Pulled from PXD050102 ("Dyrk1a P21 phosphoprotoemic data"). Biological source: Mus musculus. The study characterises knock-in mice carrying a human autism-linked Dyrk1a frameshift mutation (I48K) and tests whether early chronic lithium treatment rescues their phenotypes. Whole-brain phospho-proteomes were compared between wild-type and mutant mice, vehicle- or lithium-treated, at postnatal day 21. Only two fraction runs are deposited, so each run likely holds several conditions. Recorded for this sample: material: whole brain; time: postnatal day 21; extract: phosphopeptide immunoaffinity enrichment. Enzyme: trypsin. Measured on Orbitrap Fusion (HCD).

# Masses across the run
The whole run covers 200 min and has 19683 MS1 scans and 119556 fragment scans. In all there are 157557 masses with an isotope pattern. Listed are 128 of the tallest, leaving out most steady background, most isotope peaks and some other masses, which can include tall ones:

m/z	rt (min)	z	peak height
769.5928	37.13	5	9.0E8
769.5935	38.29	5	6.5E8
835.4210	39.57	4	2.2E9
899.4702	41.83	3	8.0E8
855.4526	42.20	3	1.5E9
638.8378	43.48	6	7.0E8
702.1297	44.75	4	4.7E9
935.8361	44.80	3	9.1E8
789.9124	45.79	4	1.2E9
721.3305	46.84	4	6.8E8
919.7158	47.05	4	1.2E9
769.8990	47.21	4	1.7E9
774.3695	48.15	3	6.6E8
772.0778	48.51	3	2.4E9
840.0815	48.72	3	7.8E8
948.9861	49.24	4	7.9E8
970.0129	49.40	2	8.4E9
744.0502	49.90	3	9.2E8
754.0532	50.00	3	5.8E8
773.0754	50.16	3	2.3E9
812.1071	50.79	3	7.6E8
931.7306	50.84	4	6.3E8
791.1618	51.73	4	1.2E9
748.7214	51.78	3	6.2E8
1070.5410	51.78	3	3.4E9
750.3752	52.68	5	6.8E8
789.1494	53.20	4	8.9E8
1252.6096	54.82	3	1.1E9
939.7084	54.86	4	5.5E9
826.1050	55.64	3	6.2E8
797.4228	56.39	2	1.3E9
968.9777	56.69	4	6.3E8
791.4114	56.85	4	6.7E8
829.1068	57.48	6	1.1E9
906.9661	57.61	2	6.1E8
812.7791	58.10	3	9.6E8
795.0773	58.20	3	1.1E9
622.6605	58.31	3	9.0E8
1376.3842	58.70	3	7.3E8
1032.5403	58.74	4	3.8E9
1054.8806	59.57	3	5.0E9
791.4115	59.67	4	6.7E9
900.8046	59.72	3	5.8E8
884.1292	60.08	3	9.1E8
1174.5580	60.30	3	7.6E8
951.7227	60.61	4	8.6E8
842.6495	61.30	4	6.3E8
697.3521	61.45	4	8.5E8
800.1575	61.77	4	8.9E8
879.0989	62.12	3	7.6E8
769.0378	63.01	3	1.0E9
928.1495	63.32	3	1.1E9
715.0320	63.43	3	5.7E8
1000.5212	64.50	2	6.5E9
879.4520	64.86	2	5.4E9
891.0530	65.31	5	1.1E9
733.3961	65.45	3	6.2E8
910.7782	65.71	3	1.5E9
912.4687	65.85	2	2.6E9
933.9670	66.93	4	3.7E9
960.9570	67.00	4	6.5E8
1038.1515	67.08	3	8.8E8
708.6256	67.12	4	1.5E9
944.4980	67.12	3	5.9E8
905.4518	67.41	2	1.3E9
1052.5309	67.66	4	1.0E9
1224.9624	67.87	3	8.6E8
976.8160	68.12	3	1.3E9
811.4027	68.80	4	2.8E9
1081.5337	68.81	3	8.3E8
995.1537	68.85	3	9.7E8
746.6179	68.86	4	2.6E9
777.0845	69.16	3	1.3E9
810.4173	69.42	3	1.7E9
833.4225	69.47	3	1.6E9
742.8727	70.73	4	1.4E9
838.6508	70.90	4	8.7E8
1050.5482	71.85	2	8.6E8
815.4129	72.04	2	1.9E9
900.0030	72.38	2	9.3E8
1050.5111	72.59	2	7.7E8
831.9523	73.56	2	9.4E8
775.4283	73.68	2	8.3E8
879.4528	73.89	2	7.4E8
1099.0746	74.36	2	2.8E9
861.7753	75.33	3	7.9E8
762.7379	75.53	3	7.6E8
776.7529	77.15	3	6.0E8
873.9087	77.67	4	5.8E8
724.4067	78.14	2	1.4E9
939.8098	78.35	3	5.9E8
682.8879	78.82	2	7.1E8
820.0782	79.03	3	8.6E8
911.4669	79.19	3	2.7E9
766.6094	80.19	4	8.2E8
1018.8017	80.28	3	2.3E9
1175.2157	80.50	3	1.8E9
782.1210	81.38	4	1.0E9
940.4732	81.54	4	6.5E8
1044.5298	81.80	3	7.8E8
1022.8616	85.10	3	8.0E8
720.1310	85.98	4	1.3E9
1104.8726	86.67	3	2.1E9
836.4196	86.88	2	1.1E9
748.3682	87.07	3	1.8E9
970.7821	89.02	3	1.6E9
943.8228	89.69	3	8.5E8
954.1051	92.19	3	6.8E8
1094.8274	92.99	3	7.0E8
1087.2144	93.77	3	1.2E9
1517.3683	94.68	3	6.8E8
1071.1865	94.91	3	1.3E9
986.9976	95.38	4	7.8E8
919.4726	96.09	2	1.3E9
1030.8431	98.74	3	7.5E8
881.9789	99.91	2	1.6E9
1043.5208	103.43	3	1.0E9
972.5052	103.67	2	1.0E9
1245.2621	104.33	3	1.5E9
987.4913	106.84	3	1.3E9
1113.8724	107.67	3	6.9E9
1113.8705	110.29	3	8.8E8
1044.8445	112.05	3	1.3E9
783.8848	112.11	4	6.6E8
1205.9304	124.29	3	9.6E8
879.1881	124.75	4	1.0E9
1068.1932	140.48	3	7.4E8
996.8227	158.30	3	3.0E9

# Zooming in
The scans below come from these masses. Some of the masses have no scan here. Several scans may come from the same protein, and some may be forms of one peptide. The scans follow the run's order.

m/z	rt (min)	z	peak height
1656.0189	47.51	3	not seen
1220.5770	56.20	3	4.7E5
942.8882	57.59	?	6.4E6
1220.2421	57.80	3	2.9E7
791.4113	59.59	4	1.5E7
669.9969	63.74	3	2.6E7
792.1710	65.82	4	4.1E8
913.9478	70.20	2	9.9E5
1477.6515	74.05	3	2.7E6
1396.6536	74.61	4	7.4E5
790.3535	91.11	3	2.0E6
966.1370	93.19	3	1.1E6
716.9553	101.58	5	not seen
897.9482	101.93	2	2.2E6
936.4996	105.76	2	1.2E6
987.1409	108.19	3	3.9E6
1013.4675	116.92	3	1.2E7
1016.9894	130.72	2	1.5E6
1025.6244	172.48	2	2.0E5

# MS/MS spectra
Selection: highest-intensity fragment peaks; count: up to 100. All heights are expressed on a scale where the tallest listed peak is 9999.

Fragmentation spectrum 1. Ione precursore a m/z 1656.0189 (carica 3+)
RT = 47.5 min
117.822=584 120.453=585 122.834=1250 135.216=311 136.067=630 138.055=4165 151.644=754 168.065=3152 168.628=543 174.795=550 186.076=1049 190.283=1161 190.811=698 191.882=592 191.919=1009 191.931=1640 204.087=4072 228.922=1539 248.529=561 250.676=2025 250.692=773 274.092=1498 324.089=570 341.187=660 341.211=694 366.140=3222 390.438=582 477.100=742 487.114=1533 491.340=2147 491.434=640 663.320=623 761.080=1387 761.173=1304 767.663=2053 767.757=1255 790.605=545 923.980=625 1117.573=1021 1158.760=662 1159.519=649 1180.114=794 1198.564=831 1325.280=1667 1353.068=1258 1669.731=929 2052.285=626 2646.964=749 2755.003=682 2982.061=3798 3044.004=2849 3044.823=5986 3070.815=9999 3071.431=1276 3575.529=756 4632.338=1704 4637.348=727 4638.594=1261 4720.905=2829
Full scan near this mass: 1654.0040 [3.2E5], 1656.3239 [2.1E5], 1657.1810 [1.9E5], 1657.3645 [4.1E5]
Marked peaks: -
Best hit: unknown

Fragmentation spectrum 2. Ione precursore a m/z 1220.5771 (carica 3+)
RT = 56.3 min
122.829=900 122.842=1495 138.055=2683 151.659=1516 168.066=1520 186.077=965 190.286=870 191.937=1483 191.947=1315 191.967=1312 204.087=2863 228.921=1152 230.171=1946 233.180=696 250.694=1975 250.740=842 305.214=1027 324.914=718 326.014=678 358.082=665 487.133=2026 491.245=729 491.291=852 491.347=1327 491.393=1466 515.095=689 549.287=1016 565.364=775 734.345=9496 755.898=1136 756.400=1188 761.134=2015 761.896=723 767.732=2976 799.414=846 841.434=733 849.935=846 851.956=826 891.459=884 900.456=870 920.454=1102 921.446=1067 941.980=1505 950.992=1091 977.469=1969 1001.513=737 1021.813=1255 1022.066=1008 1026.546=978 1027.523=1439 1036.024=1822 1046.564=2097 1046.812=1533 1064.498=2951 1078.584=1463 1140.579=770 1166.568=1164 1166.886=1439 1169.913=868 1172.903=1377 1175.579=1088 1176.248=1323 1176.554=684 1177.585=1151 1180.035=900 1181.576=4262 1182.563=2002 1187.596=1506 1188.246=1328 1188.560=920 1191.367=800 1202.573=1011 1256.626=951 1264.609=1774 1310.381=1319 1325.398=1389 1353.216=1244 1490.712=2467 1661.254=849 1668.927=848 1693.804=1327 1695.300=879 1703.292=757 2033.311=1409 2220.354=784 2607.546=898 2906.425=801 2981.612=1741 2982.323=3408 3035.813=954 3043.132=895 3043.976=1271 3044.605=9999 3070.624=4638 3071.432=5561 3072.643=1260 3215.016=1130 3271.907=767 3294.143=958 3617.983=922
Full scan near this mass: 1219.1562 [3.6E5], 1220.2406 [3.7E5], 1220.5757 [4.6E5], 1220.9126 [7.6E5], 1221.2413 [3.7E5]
Marked peaks: y8+ 734.345 | y10+ 920.454 | y11+ 977.469 | y12+ 1064.498 | y13+ 1177.585 | y14+ 1264.609 | y16+ 1490.712 | b2+ 549.287 | b3++ 491.291 | b8++ 755.898 | b9++ 799.414 | b10++ 849.935 | b11++ 900.456 | b12++ 950.992 | b13++ 1001.513 | b10-NH3++ 841.434 | b11-H2O++ 891.459 | b12-H2O++ 941.980 | b14-H3PO4++ 1036.024 | b29-H3PO4++ 1693.804 | parent-H3PO4+++ 1187.596 | intact tag 305.214 | b8++ M+1 756.400
Best hit: (tmtpro)-EDK(tmtpro)SPSEESTTTTS(ph)PESISGSVPSSGSSGR picked at isotope +1 (good)
From: UV excision repair protein RAD23 homolog A (Rad23a, P54726)

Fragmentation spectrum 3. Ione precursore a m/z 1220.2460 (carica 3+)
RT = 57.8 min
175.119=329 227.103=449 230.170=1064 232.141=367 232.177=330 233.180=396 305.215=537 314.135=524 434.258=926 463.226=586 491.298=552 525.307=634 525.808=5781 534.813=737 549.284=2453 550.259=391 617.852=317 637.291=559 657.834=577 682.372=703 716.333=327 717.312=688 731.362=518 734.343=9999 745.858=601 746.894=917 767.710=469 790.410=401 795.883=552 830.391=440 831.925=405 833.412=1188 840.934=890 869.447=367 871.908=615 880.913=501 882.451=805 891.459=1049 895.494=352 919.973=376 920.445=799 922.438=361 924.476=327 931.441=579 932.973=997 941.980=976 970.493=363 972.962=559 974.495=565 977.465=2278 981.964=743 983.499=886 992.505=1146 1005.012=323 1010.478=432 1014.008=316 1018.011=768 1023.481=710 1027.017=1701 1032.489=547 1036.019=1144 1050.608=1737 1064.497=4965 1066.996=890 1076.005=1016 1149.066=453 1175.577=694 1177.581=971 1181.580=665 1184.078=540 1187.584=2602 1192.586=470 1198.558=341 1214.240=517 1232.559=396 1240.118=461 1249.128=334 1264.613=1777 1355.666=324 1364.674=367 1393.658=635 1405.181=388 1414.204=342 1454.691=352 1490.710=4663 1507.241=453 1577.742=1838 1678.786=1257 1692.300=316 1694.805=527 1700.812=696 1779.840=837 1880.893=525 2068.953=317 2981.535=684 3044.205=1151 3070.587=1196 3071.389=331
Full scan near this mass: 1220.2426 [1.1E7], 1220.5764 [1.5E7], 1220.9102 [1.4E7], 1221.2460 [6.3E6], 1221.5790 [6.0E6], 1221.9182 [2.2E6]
Marked peaks: y1+ 175.119 | y2+ 232.141 | y5+ 463.226 | y6+ 550.259 | y7+ 637.291 | y8+ 734.343 | y9+ 833.412 | y10+ 920.445 | y11+ 977.465 | y12+ 1064.497 | y13+ 1177.581 | y14+ 1264.613 | y15+ 1393.658 | y16+ 1490.710 | y16++ 745.858 | y17+ 1577.742 | y18+ 1678.786 | y19+ 1779.840 | y20+ 1880.893 | y22+ 2068.953 | b1+ 434.258 | b2+ 549.284 | b3++ 491.298 | b7++ 731.362 | b8++ 795.883 | y8-H2O+ 716.333 | y8-NH3+ 717.312 | b4-H3PO4+ 1050.608 | b4-H3PO4++ 525.808 | b6-H3PO4++ 617.852 | b6-H2O++ 657.834 | b7-H3PO4++ 682.372 | b8-H3PO4++ 746.894 | b9-H3PO4++ 790.410 | b9-H2O++ 830.391 | b10-H3PO4++ 840.934 | b10-H2O++ 880.913 | b11-H3PO4++ 891.459 | b11-H2O++ 931.441 | b12-H3PO4++ 941.980 | b12-H2O++ 981.964 | b13-H3PO4++ 992.505 | b13-H2O++ 1032.489 | b14-H3PO4++ 1036.019 | b14-H2O++ 1076.005 | b16-H3PO4++ 1149.066 | b17-H3PO4++ 1192.586 | b17-H2O++ 1232.559 | b18-H3PO4++ 1249.128 | b21-H3PO4++ 1364.674 | b22-H3PO4++ 1414.204 | b22-NH3++ 1454.691 | parent-H3PO4+++ 1187.584 | parent-H2O+++ 1214.240 | internal PE 227.103 | internal PSE 314.135 | intact tag 305.215
Best hit: (tmtpro)-EDK(tmtpro)S(ph)PSEESTTTTSPESISGSVPSSGSSGR (good); alternatively (tmtpro)-EDK(tmtpro)SPS(ph)EESTTTTSPESISGSVPSSGSSGR (speculative)
From: UV excision repair protein RAD23 homolog A (Rad23a, P54726)

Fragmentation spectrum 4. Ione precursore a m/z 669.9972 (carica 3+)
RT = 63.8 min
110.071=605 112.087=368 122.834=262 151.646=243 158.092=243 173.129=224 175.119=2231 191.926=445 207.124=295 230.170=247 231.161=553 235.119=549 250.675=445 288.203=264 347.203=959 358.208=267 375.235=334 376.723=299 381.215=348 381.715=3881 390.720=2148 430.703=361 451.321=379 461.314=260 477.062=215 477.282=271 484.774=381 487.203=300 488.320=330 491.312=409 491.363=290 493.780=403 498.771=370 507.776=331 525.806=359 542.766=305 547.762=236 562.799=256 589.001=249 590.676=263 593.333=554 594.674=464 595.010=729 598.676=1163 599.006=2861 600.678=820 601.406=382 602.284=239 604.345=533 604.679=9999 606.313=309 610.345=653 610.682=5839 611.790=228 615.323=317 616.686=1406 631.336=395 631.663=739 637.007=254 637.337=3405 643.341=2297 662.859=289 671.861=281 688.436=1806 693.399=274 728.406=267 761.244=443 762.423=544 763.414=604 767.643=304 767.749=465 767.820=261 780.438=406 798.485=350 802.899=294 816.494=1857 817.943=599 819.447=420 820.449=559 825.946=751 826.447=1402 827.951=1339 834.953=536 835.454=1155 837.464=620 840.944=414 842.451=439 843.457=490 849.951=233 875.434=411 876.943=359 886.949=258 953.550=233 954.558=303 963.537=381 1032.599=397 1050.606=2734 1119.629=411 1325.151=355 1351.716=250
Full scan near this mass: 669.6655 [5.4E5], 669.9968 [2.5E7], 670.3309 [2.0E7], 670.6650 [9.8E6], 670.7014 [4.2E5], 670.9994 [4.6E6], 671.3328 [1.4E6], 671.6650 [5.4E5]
Marked peaks: y1+ 175.119 | y2+ 288.203 | y3+ 375.235 | y4+ 488.320 | y5+ 601.406 | y6+ 688.436 | y7+ 816.494 | y8+ 953.550 | y8++ 477.282 | y9+ 1050.606 | y9++ 525.806 | b1+ 461.314 | b1++ 231.161 | y1-NH3+ 158.092 | y3-NH3+ 358.208 | y7-H2O+ 798.485 | y9-H2O+ 1032.599 | y10-H3PO4+ 1119.629 | b3-H3PO4+ 693.399 | b3-H3PO4++ 347.203 | b4-H3PO4++ 430.703 | b6-H3PO4++ 547.762 | b7-H3PO4++ 611.790 | parent-H3PO4+++ 637.337 | imm(H) 110.071 | imm(R-NH3) 112.087
Best hit: (tmtpro)-RYS(ph)S(ph)PHQSLLSIR (firm)
From: Sodium channel protein type 1 subunit alpha (Scn1a, A2APX8)

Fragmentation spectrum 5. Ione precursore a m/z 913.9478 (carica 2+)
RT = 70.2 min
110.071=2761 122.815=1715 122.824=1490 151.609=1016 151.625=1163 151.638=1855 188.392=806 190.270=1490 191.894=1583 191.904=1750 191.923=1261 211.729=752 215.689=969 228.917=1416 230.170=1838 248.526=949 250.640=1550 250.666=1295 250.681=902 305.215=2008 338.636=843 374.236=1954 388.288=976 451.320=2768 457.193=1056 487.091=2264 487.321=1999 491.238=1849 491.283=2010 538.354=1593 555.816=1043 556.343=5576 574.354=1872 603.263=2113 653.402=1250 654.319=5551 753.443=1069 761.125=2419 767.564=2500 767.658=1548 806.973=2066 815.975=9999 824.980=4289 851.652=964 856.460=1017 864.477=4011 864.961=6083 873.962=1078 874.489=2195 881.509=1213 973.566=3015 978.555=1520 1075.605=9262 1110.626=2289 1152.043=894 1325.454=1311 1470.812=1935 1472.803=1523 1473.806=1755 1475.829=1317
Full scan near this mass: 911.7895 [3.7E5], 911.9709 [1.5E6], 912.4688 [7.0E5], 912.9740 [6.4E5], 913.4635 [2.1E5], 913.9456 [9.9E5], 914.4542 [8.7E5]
Marked peaks: y1+ 451.320 | y2+ 538.354 | y4+ 753.443 | y5+ 881.509 | y6+ 978.555 | y7+ 1075.605 | y5-NH3+ 864.477 | b2-H3PO4+ 487.321 | b3-H3PO4+ 654.319 | parent-H3PO4++ 864.961 | intact tag 305.215
Best hit: (tmtpro)-S(ph)LS(ph)PPQSQSK(tmtpro) (firm)
From: BAR/IMD domain-containing adapter protein 2 (Baiap2, Q8BKX1)

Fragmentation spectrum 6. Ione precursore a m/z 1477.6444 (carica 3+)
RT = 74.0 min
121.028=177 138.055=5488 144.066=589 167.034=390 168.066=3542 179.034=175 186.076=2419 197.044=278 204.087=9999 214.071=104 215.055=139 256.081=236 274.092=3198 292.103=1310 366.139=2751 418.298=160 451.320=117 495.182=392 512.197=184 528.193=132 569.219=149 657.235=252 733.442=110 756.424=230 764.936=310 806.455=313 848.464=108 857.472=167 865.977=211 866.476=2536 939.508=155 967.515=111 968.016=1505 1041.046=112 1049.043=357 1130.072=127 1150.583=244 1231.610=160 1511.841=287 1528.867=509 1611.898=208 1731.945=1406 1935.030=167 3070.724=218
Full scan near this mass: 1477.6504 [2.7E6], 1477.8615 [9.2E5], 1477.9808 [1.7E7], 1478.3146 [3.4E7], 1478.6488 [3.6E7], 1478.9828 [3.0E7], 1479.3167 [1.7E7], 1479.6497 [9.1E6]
Marked peaks: y1+ 451.320 | b1+ 418.298 | b4+ 733.442 | oxonium HexNAc fragment 138.055 | oxonium HexNAc fragment 144.066 | oxonium HexNAc-2H2O 168.066 | oxonium HexNAc-H2O 186.076 | oxonium HexNAc 204.087 | oxonium NeuAc-H2O 274.092 | oxonium NeuAc 292.103 | oxonium HexHexNAc 366.139 | oxonium Hex2HexNAc 528.193 | oxonium HexHexNAcNeuAc 657.235 | Y0++ 764.936 | Y1++ 866.476 | Y2++ 968.016 | Y3++ 1049.043 | Y4++ 1130.072 | Y0+ 1528.867 | Y1+ 1731.945 | Y2+ 1935.030
Best hit: (tmtpro)-LSVEC(cam)ANK(tmtpro), glycosylated (about 2902 Da of glycan, composition uncertain) (good)
From: Synaptophysin (Syp, Q62277)

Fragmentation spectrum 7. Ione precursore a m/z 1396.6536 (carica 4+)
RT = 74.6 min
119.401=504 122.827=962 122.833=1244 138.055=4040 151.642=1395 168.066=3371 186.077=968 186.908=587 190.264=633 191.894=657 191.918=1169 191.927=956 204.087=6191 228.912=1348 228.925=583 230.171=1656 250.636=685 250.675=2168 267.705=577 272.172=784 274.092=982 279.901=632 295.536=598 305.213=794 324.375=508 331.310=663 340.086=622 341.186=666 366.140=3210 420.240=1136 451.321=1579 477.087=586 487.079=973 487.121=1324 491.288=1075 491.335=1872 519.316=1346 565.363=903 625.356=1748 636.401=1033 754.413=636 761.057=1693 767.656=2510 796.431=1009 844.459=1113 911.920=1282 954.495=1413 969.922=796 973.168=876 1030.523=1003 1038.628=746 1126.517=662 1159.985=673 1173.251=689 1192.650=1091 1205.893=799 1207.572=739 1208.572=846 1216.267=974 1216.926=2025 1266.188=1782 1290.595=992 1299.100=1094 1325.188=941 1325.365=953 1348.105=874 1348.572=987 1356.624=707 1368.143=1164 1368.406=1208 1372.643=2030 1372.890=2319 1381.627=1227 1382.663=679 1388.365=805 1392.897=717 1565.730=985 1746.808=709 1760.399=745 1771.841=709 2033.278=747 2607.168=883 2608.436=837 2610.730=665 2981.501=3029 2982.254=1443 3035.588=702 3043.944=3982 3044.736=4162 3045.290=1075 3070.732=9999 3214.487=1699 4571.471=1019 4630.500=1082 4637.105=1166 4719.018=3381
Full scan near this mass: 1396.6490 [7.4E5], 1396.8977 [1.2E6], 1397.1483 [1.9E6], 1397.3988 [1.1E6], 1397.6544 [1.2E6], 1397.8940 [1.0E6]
Marked peaks: y1+ 451.321 | y2+ 565.363 | y3+ 636.401 | y4+ 796.431 | y6+ 954.495 | b1+ 420.240 | b5++ 519.316 | b7++ 625.356 | b24+++ 1173.251 | b25+++ 1216.267 | intact tag 305.213
Best hit: (tmtpro)-DAGGK(tmtpro)PDQESEEVK(tmtpro)FPC(cam)EGDQTAEEPESSDVS(ph)SDSAC(cam)ANK(tmtpro) (speculative); alternatively (tmtpro)-DAGGK(tmtpro)PDQES(ph)EEVK(tmtpro)FPC(cam)EGDQTAEEPESSDVSSDSAC(cam)ANK(tmtpro) (speculative); alternatively (tmtpro)-DAGGK(tmtpro)PDQESEEVK(tmtpro)FPC(cam)EGDQTAEEPESSDVSS(ph)DSAC(cam)ANK(tmtpro) (speculative); alternatively (tmtpro)-DAGGK(tmtpro)PDQESEEVK(tmtpro)FPC(cam)EGDQTAEEPESS(ph)DVSSDSAC(cam)ANK(tmtpro) (speculative)
From: PHD finger protein 3 (Phf3, B2RQG2), if the peptide is right

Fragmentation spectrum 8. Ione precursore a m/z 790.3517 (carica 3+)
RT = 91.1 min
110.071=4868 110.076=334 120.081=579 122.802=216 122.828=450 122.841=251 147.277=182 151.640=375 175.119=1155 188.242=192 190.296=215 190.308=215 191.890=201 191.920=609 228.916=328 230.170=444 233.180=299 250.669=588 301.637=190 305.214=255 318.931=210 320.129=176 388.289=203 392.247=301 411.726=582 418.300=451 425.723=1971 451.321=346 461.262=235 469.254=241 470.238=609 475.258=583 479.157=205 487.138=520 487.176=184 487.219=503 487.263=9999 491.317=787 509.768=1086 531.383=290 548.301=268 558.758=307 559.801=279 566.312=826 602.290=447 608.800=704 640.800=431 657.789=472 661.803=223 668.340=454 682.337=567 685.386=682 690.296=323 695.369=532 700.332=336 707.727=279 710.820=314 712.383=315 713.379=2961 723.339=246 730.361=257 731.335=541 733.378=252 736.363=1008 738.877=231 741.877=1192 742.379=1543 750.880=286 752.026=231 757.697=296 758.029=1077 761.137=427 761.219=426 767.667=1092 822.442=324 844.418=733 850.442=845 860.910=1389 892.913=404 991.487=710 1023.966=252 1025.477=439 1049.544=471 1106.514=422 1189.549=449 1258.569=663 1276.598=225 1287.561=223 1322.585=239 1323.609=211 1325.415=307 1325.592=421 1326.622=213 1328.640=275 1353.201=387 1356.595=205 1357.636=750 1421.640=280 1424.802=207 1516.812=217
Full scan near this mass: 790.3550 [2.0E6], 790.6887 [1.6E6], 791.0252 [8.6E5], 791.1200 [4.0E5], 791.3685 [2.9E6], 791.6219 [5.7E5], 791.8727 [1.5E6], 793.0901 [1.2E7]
Marked peaks: y1+ 175.119 | y4+ 487.263 | y5+ 602.290 | y6+ 731.335 | y7+ 844.418 | y8+ 991.487 | y9+ 1106.514 | b1+ 392.247 | b3+ 566.312 | b4+ 713.379 | b5+ 850.442 | b5++ 425.723 | b6++ 475.258 | b7++ 558.758 | y4-H2O+ 469.254 | y4-NH3+ 470.238 | y10-CH4SO+ 1189.549 | y12-H3PO4+ 1421.640 | b3-H2O+ 548.301 | b4-H2O+ 695.369 | b7-H3PO4++ 509.768 | b9-H3PO4++ 640.800 | b13-H3PO4++ 892.913 | a4+ 685.386 | a5+ 822.442 | parent-H3PO4+++ 757.697 | imm(H) 110.071 | imm(F) 120.081 | intact tag 305.214
Best hit: (tmtpro)-SSSFHVS(ph)M(ox)DFLEDPSQR (firm)
From: Sodium channel protein type 1 subunit alpha (Scn1a, A2APX8)

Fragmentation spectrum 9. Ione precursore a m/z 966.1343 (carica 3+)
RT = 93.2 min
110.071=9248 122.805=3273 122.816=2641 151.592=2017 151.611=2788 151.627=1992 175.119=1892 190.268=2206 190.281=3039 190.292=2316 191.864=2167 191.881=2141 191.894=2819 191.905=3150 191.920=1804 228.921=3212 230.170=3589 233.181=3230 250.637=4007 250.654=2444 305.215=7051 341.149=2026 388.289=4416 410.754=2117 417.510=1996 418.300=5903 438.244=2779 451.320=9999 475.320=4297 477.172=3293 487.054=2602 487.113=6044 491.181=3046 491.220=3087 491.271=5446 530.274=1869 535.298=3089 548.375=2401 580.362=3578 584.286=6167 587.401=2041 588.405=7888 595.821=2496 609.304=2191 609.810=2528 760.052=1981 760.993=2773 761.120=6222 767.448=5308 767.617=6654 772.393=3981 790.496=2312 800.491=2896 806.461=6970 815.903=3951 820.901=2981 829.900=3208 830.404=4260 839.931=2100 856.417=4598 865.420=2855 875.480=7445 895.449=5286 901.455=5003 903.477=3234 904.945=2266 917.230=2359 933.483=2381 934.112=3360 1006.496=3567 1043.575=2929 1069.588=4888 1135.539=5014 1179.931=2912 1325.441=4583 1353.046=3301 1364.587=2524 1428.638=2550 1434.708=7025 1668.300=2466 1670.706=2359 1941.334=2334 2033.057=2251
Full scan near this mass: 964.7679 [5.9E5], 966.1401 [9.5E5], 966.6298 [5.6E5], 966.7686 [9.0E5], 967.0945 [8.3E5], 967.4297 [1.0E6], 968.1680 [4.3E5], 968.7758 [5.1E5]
Marked peaks: y1+ 451.320 | y2+ 580.362 | y4+ 806.461 | y7++ 584.286 | b1+ 418.300 | b2+ 475.320 | b3+ 588.405 | b5+ 800.491 | b7+ 1043.575 | b10+ 1434.708 | b12++ 829.900 | b13++ 865.420 | y5-H3PO4+ 875.480 | y5-H3PO4++ 438.244 | y7-H3PO4+ 1069.588 | y7-H3PO4++ 535.298 | b12-H2O++ 820.901 | b13-H2O++ 856.417 | b14-H2O++ 904.945 | parent-H3PO4+++ 933.483 | imm(H) 110.071 | intact tag 305.215 | b12++ M+1 830.404
Best hit: (tmtpro)-LGIPDENFEDHSAPPS(ph)PEEK(tmtpro) (firm)
From: Mitogen-activated protein kinase kinase kinase 5 (Map3k5, O35099)

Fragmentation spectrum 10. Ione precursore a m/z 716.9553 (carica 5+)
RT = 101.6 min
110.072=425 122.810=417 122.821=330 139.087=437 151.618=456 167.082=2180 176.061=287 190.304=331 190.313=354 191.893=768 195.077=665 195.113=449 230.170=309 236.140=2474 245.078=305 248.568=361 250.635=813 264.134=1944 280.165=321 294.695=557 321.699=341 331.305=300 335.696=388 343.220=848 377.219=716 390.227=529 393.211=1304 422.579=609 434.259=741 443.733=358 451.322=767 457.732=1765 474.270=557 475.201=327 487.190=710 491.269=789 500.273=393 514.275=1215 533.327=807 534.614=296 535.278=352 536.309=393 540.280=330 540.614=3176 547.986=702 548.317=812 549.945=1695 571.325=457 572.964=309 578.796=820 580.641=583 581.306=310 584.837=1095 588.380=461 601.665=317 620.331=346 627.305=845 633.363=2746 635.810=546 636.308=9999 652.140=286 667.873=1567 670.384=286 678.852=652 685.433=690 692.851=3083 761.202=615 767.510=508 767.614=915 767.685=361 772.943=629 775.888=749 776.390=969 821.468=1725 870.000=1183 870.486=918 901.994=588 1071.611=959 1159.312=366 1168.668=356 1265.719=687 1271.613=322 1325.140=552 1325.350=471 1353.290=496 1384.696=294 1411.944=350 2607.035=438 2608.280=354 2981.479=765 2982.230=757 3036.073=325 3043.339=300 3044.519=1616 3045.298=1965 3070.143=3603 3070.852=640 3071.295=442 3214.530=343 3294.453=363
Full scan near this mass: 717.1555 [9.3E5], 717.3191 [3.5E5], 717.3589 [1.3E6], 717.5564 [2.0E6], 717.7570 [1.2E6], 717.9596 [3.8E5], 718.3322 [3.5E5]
Marked peaks: y1+ 451.322 | y2+ 588.380 | y2++ 294.695 | y6+ 1071.611 | y6++ 536.309 | y7+ 1168.668 | y7++ 584.837 | y7+++ 390.227 | y15+++ 620.331 | b1+ 434.259 | y3-NH3++ 321.699 | imm(H) 110.072
Best hit: (tmtpro)-EC(cam)VGATSGVSAHSSSTSGGSTLSPFQHAHK(tmtpro) picked at isotope +1 (tentative)
From: Tumor necrosis factor receptor superfamily member EDAR (Edar, Q9R187), if the peptide is right

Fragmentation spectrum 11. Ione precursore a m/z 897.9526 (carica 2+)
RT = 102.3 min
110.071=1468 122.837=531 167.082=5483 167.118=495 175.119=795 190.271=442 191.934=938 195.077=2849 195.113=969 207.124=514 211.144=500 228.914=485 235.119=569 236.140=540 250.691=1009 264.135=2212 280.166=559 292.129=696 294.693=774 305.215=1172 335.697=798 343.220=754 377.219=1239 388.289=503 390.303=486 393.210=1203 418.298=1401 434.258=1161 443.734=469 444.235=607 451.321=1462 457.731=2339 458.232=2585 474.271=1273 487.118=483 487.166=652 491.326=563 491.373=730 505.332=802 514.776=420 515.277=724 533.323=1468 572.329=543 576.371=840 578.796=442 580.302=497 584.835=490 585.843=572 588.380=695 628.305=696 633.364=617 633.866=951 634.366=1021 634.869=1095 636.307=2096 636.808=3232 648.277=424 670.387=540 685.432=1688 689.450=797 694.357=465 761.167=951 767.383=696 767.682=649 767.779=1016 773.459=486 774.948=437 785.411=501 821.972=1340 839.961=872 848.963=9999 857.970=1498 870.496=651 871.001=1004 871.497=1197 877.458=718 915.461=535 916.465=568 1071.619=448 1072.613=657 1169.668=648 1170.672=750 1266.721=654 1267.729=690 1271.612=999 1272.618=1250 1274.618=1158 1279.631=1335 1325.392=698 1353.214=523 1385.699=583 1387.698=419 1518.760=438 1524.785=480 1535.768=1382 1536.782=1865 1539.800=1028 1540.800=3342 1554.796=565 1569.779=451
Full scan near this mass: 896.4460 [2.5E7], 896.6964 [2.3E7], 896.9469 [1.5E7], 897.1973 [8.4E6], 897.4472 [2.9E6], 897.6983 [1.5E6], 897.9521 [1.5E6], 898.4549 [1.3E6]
Marked peaks: y1+ 175.119 | y4+ 580.302 | y5+ 694.357 | b1+ 418.298 | b2+ 505.332 | b3+ 576.371 | b4+ 689.450 | y12-H3PO4+ 1279.631 | a1+ 390.303 | parent-H3PO4++ 848.963 | intact tag 305.215
Best hit: (tmtpro)-LSALS(ph)TGSNEYLR (tentative); alternatively (tmtpro)-LSALSTGS(ph)NEYLR (speculative); alternatively (tmtpro)-LSALST(ph)GSNEYLR (speculative)
From: Mitogen-activated protein kinase kinase kinase 5 (Map3k5, O35099)

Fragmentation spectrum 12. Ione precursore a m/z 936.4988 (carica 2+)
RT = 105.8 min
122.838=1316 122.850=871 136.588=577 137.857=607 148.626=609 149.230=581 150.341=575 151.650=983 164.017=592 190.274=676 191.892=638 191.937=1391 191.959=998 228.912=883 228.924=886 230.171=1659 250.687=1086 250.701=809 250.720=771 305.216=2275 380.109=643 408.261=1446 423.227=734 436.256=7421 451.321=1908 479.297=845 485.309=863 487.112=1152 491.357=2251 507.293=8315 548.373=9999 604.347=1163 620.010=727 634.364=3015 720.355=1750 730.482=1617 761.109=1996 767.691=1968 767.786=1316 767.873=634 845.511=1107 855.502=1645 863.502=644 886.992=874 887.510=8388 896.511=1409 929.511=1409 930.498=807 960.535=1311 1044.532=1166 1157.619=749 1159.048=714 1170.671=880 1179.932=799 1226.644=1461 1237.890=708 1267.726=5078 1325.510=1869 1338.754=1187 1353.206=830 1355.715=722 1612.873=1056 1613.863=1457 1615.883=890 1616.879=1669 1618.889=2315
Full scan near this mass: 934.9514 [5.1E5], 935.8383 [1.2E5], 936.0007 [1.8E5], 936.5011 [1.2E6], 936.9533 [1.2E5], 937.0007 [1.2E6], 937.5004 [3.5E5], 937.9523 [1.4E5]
Marked peaks: y1+ 451.321 | y2+ 548.373 | b1+ 436.256 | b2+ 507.293 | b3+ 604.347 | b6+ 929.511 | b7+ 1044.532 | b8+ 1157.619 | y4-H3PO4+ 730.482 | y5-H3PO4+ 845.511 | y6-H3PO4+ 960.535 | y8-H3PO4+ 1170.671 | y9-H3PO4+ 1267.726 | y9-H3PO4++ 634.364 | y10-H3PO4+ 1338.754 | b9-H3PO4+ 1226.644 | a1+ 408.261 | a2+ 479.297 | parent-H3PO4++ 887.510 | internal PPID 423.227 | intact tag 305.216
Best hit: (tmtpro)-MAPPIDDLS(ph)PK(tmtpro) (firm)
From: PHD finger protein 3 (Phf3, B2RQG2)

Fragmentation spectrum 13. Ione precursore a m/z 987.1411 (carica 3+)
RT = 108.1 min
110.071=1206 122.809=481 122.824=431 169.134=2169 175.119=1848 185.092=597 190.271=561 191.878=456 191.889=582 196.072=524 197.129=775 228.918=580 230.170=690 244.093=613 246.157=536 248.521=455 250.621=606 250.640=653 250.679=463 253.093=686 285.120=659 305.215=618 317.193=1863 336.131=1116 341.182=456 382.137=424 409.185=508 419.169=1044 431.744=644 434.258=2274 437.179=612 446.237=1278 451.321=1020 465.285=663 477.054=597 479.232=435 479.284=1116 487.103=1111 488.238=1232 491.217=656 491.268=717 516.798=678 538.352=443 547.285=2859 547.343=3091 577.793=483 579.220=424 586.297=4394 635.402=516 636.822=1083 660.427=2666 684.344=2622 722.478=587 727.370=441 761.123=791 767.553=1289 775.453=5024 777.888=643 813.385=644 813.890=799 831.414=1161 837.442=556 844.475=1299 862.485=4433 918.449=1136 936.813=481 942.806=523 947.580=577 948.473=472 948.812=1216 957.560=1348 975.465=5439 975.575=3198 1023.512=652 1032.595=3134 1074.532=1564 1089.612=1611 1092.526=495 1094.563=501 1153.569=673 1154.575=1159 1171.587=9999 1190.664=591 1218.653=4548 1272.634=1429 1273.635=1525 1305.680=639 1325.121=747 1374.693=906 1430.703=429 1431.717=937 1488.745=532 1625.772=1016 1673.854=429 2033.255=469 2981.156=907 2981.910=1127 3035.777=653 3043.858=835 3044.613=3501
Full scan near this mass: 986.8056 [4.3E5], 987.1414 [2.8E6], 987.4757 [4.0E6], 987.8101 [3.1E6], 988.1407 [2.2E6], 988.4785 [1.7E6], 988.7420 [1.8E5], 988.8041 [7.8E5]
Marked peaks: y1+ 175.119 | y2+ 246.157 | y3+ 317.193 | y4+ 446.237 | y5+ 547.285 | y6+ 684.344 | y7+ 831.414 | y8+ 918.449 | y9+ 975.465 | y9++ 488.238 | y10+ 1074.532 | y11+ 1171.587 | y11++ 586.297 | y12+ 1272.634 | y12++ 636.822 | y14+ 1430.703 | b1+ 434.258 | b2+ 547.343 | b3+ 660.427 | b4+ 775.453 | y9-H2O++ 479.232 | y11-H2O+ 1153.569 | b5-H3PO4+ 844.475 | b6-H3PO4+ 957.560 | b13-H3PO4+ 1488.745 | internal PV-CO 169.134 | internal PV 197.129 | internal GGE 244.093 | internal PVGS 341.182 | imm(H) 110.071 | intact tag 305.215 | y12+ M+1 1273.635
Best hit: (tmtpro)-ELLN(deam)S(ph)LGGESSGGTTPVGSFHTEAAR (good)
From: Rho guanine nucleotide exchange factor 11 (Arhgef11, Q68FM7)

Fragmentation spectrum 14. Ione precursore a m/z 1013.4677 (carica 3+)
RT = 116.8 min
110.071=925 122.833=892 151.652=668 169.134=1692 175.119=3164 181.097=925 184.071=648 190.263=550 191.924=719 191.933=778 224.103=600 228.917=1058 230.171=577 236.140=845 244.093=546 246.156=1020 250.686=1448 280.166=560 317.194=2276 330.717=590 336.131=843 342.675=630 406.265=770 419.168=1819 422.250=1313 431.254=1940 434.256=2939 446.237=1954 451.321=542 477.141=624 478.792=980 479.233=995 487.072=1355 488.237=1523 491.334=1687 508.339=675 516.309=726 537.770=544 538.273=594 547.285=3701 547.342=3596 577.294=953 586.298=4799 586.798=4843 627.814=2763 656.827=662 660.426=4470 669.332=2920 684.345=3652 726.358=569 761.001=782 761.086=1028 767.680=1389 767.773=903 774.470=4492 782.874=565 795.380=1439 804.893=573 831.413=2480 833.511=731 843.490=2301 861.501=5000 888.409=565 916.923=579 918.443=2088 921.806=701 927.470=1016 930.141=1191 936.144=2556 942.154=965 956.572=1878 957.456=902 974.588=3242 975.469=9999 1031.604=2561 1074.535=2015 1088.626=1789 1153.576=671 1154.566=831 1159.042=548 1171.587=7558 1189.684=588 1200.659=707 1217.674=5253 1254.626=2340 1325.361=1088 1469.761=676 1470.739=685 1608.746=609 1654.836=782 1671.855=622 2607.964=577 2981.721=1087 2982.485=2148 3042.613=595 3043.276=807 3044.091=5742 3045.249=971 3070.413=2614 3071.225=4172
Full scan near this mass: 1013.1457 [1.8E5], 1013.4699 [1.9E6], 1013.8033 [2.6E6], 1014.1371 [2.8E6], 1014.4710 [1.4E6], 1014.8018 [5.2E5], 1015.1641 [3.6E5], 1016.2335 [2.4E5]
Relative to scan 13, the neutral mass is about 78.98 Da heavier. Recurring here: scan 13's y6+, y7+, y8+, y9+, y9++, y10+, y11+ and y11++.
Marked peaks: y1+ 175.119 | y2+ 246.156 | y3+ 317.194 | y4+ 446.237 | y5+ 547.285 | y6+ 684.345 | y6++ 342.675 | y7+ 831.413 | y8+ 918.443 | y9+ 975.469 | y9++ 488.237 | y10+ 1074.535 | y10++ 537.770 | y11+ 1171.587 | y11++ 586.298 | b1+ 434.256 | b2+ 547.342 | b3+ 660.426 | b4+ 774.470 | b5+ 861.501 | b6+ 974.588 | b7+ 1031.604 | b8+ 1088.626 | b9+ 1217.674 | y9-H2O+ 957.456 | y9-H2O++ 479.233 | y11-H2O+ 1153.576 | y11-NH3+ 1154.566 | y11-H2O++ 577.294 | y12-H3PO4+ 1254.626 | y12-H3PO4++ 627.814 | b5-H2O+ 843.490 | b6-H2O+ 956.572 | a1+ 406.265 | a5+ 833.511 | a9+ 1189.684 | internal GGE 244.093 | imm(H) 110.071 | y10++ M+1 538.273 | y11++ M+1 586.798
Best hit: (tmtpro)-ELLNSLGGESS(ph)GGTT(ph)PVGSFHTEAAR (tentative); alternatively (tmtpro)-ELLNSLGGESSGGT(ph)T(ph)PVGSFHTEAAR (speculative); alternatively (tmtpro)-ELLNSLGGES(ph)SGGTT(ph)PVGSFHTEAAR (speculative)
From: Rho guanine nucleotide exchange factor 11 (Arhgef11, Q68FM7)

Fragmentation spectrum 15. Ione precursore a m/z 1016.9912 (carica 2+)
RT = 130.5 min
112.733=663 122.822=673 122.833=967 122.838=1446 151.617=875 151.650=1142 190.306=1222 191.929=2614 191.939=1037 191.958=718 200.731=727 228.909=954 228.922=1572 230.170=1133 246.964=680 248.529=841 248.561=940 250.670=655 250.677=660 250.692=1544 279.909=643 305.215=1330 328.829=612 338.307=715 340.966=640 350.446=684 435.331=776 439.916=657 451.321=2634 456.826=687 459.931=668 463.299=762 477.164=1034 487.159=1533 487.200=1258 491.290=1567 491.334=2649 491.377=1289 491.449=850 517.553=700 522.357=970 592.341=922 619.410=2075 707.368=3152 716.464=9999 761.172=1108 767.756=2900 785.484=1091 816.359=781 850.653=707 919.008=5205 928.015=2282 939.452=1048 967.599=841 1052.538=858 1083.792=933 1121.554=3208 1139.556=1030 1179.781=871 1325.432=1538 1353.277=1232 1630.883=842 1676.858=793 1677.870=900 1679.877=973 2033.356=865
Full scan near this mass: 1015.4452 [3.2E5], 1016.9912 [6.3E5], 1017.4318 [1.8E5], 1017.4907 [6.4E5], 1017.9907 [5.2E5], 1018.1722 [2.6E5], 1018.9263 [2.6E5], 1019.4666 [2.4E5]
Marked peaks: y1+ 451.321 | y2+ 522.357 | y3+ 619.410 | y4+ 716.464 | b1+ 491.290 | b2+ 592.341 | b3+ 707.368 | y5-H3PO4+ 785.484 | b5-H3PO4+ 939.452 | b6-H3PO4+ 1052.538 | a1+ 463.299 | intact tag 305.215
Best hit: (tmtpro)-WTDYS(ph)LS(ph)PPAK(tmtpro) (firm)
From: Rho guanine nucleotide exchange factor 11 (Arhgef11, Q68FM7)

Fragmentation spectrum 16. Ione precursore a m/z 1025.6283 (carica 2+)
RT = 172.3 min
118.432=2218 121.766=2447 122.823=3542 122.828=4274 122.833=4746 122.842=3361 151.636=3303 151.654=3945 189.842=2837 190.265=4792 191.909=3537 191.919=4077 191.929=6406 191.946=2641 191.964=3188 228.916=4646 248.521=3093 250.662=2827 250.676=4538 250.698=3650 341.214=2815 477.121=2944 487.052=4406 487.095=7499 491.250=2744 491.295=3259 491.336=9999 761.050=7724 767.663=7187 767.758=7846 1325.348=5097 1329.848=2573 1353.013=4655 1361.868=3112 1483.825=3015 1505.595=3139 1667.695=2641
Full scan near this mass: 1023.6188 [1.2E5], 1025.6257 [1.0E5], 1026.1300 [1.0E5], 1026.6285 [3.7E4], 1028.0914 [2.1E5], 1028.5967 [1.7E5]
Marked peaks: -
Best hit: no confident match

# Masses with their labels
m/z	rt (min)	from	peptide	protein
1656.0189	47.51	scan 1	not assigned	-
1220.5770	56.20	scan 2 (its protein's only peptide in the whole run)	(tmtpro)-EDK(tmtpro)SPSEESTTTTS(ph)PESISGSVPSSGSSGR picked at isotope +1	Rad23a (rests on one peptide)
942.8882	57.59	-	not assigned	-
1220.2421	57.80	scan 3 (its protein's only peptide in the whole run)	(tmtpro)-EDK(tmtpro)S(ph)PSEESTTTTSPESISGSVPSSGSSGR (site uncertain)	Rad23a (rests on one peptide)
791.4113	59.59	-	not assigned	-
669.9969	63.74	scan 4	(tmtpro)-RYS(ph)S(ph)PHQSLLSIR	Scn1a
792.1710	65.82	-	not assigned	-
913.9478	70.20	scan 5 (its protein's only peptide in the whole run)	(tmtpro)-S(ph)LS(ph)PPQSQSK(tmtpro)	Baiap2 (rests on one peptide)
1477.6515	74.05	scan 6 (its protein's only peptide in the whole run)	(tmtpro)-LSVEC(cam)ANK(tmtpro) plus an N-glycan near 2902 Da; its composition is open	Syp (rests on one peptide)
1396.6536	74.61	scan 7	(tmtpro)-DAGGK(tmtpro)PDQESEEVK(tmtpro)FPC(cam)EGDQTAEEPESSDVS(ph)SDSAC(cam)ANK(tmtpro) (only a guess)	Phf3, if the peptide is right
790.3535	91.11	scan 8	(tmtpro)-SSSFHVS(ph)M(ox)DFLEDPSQR	Scn1a
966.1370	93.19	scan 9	(tmtpro)-LGIPDENFEDHSAPPS(ph)PEEK(tmtpro)	Map3k5
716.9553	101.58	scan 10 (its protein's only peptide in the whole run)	(tmtpro)-EC(cam)VGATSGVSAHSSSTSGGSTLSPFQHAHK(tmtpro) picked at isotope +1 (only a guess)	Edar, if the peptide is right (rests on one peptide)
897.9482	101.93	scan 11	(tmtpro)-LSALS(ph)TGSNEYLR (site uncertain)	Map3k5
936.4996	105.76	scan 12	(tmtpro)-MAPPIDDLS(ph)PK(tmtpro)	Phf3
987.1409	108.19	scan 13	(tmtpro)-ELLN(deam)S(ph)LGGESSGGTTPVGSFHTEAAR	Arhgef11
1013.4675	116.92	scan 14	(tmtpro)-ELLNSLGGESS(ph)GGTT(ph)PVGSFHTEAAR (site uncertain)	Arhgef11
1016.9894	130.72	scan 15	(tmtpro)-WTDYS(ph)LS(ph)PPAK(tmtpro)	Arhgef11
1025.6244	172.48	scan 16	not assigned	-

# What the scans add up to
- Scans 4 and 8: 2 peptides of Sodium channel protein type 1 subunit alpha (Scn1a, A2APX8). These scans cover residues 548-560 and 694-710 of its 2009 residues.
- Scans 9 and 11: 2 peptides of Mitogen-activated protein kinase kinase kinase 5 (Map3k5, O35099). These scans cover residues 958-970 and 1025-1044 of its 1380 residues.
- Scans 13, 14 and 15: 2 peptides of Rho guanine nucleotide exchange factor 11 (Arhgef11, Q68FM7). These scans cover residues 1478-1514 of its 1552 residues.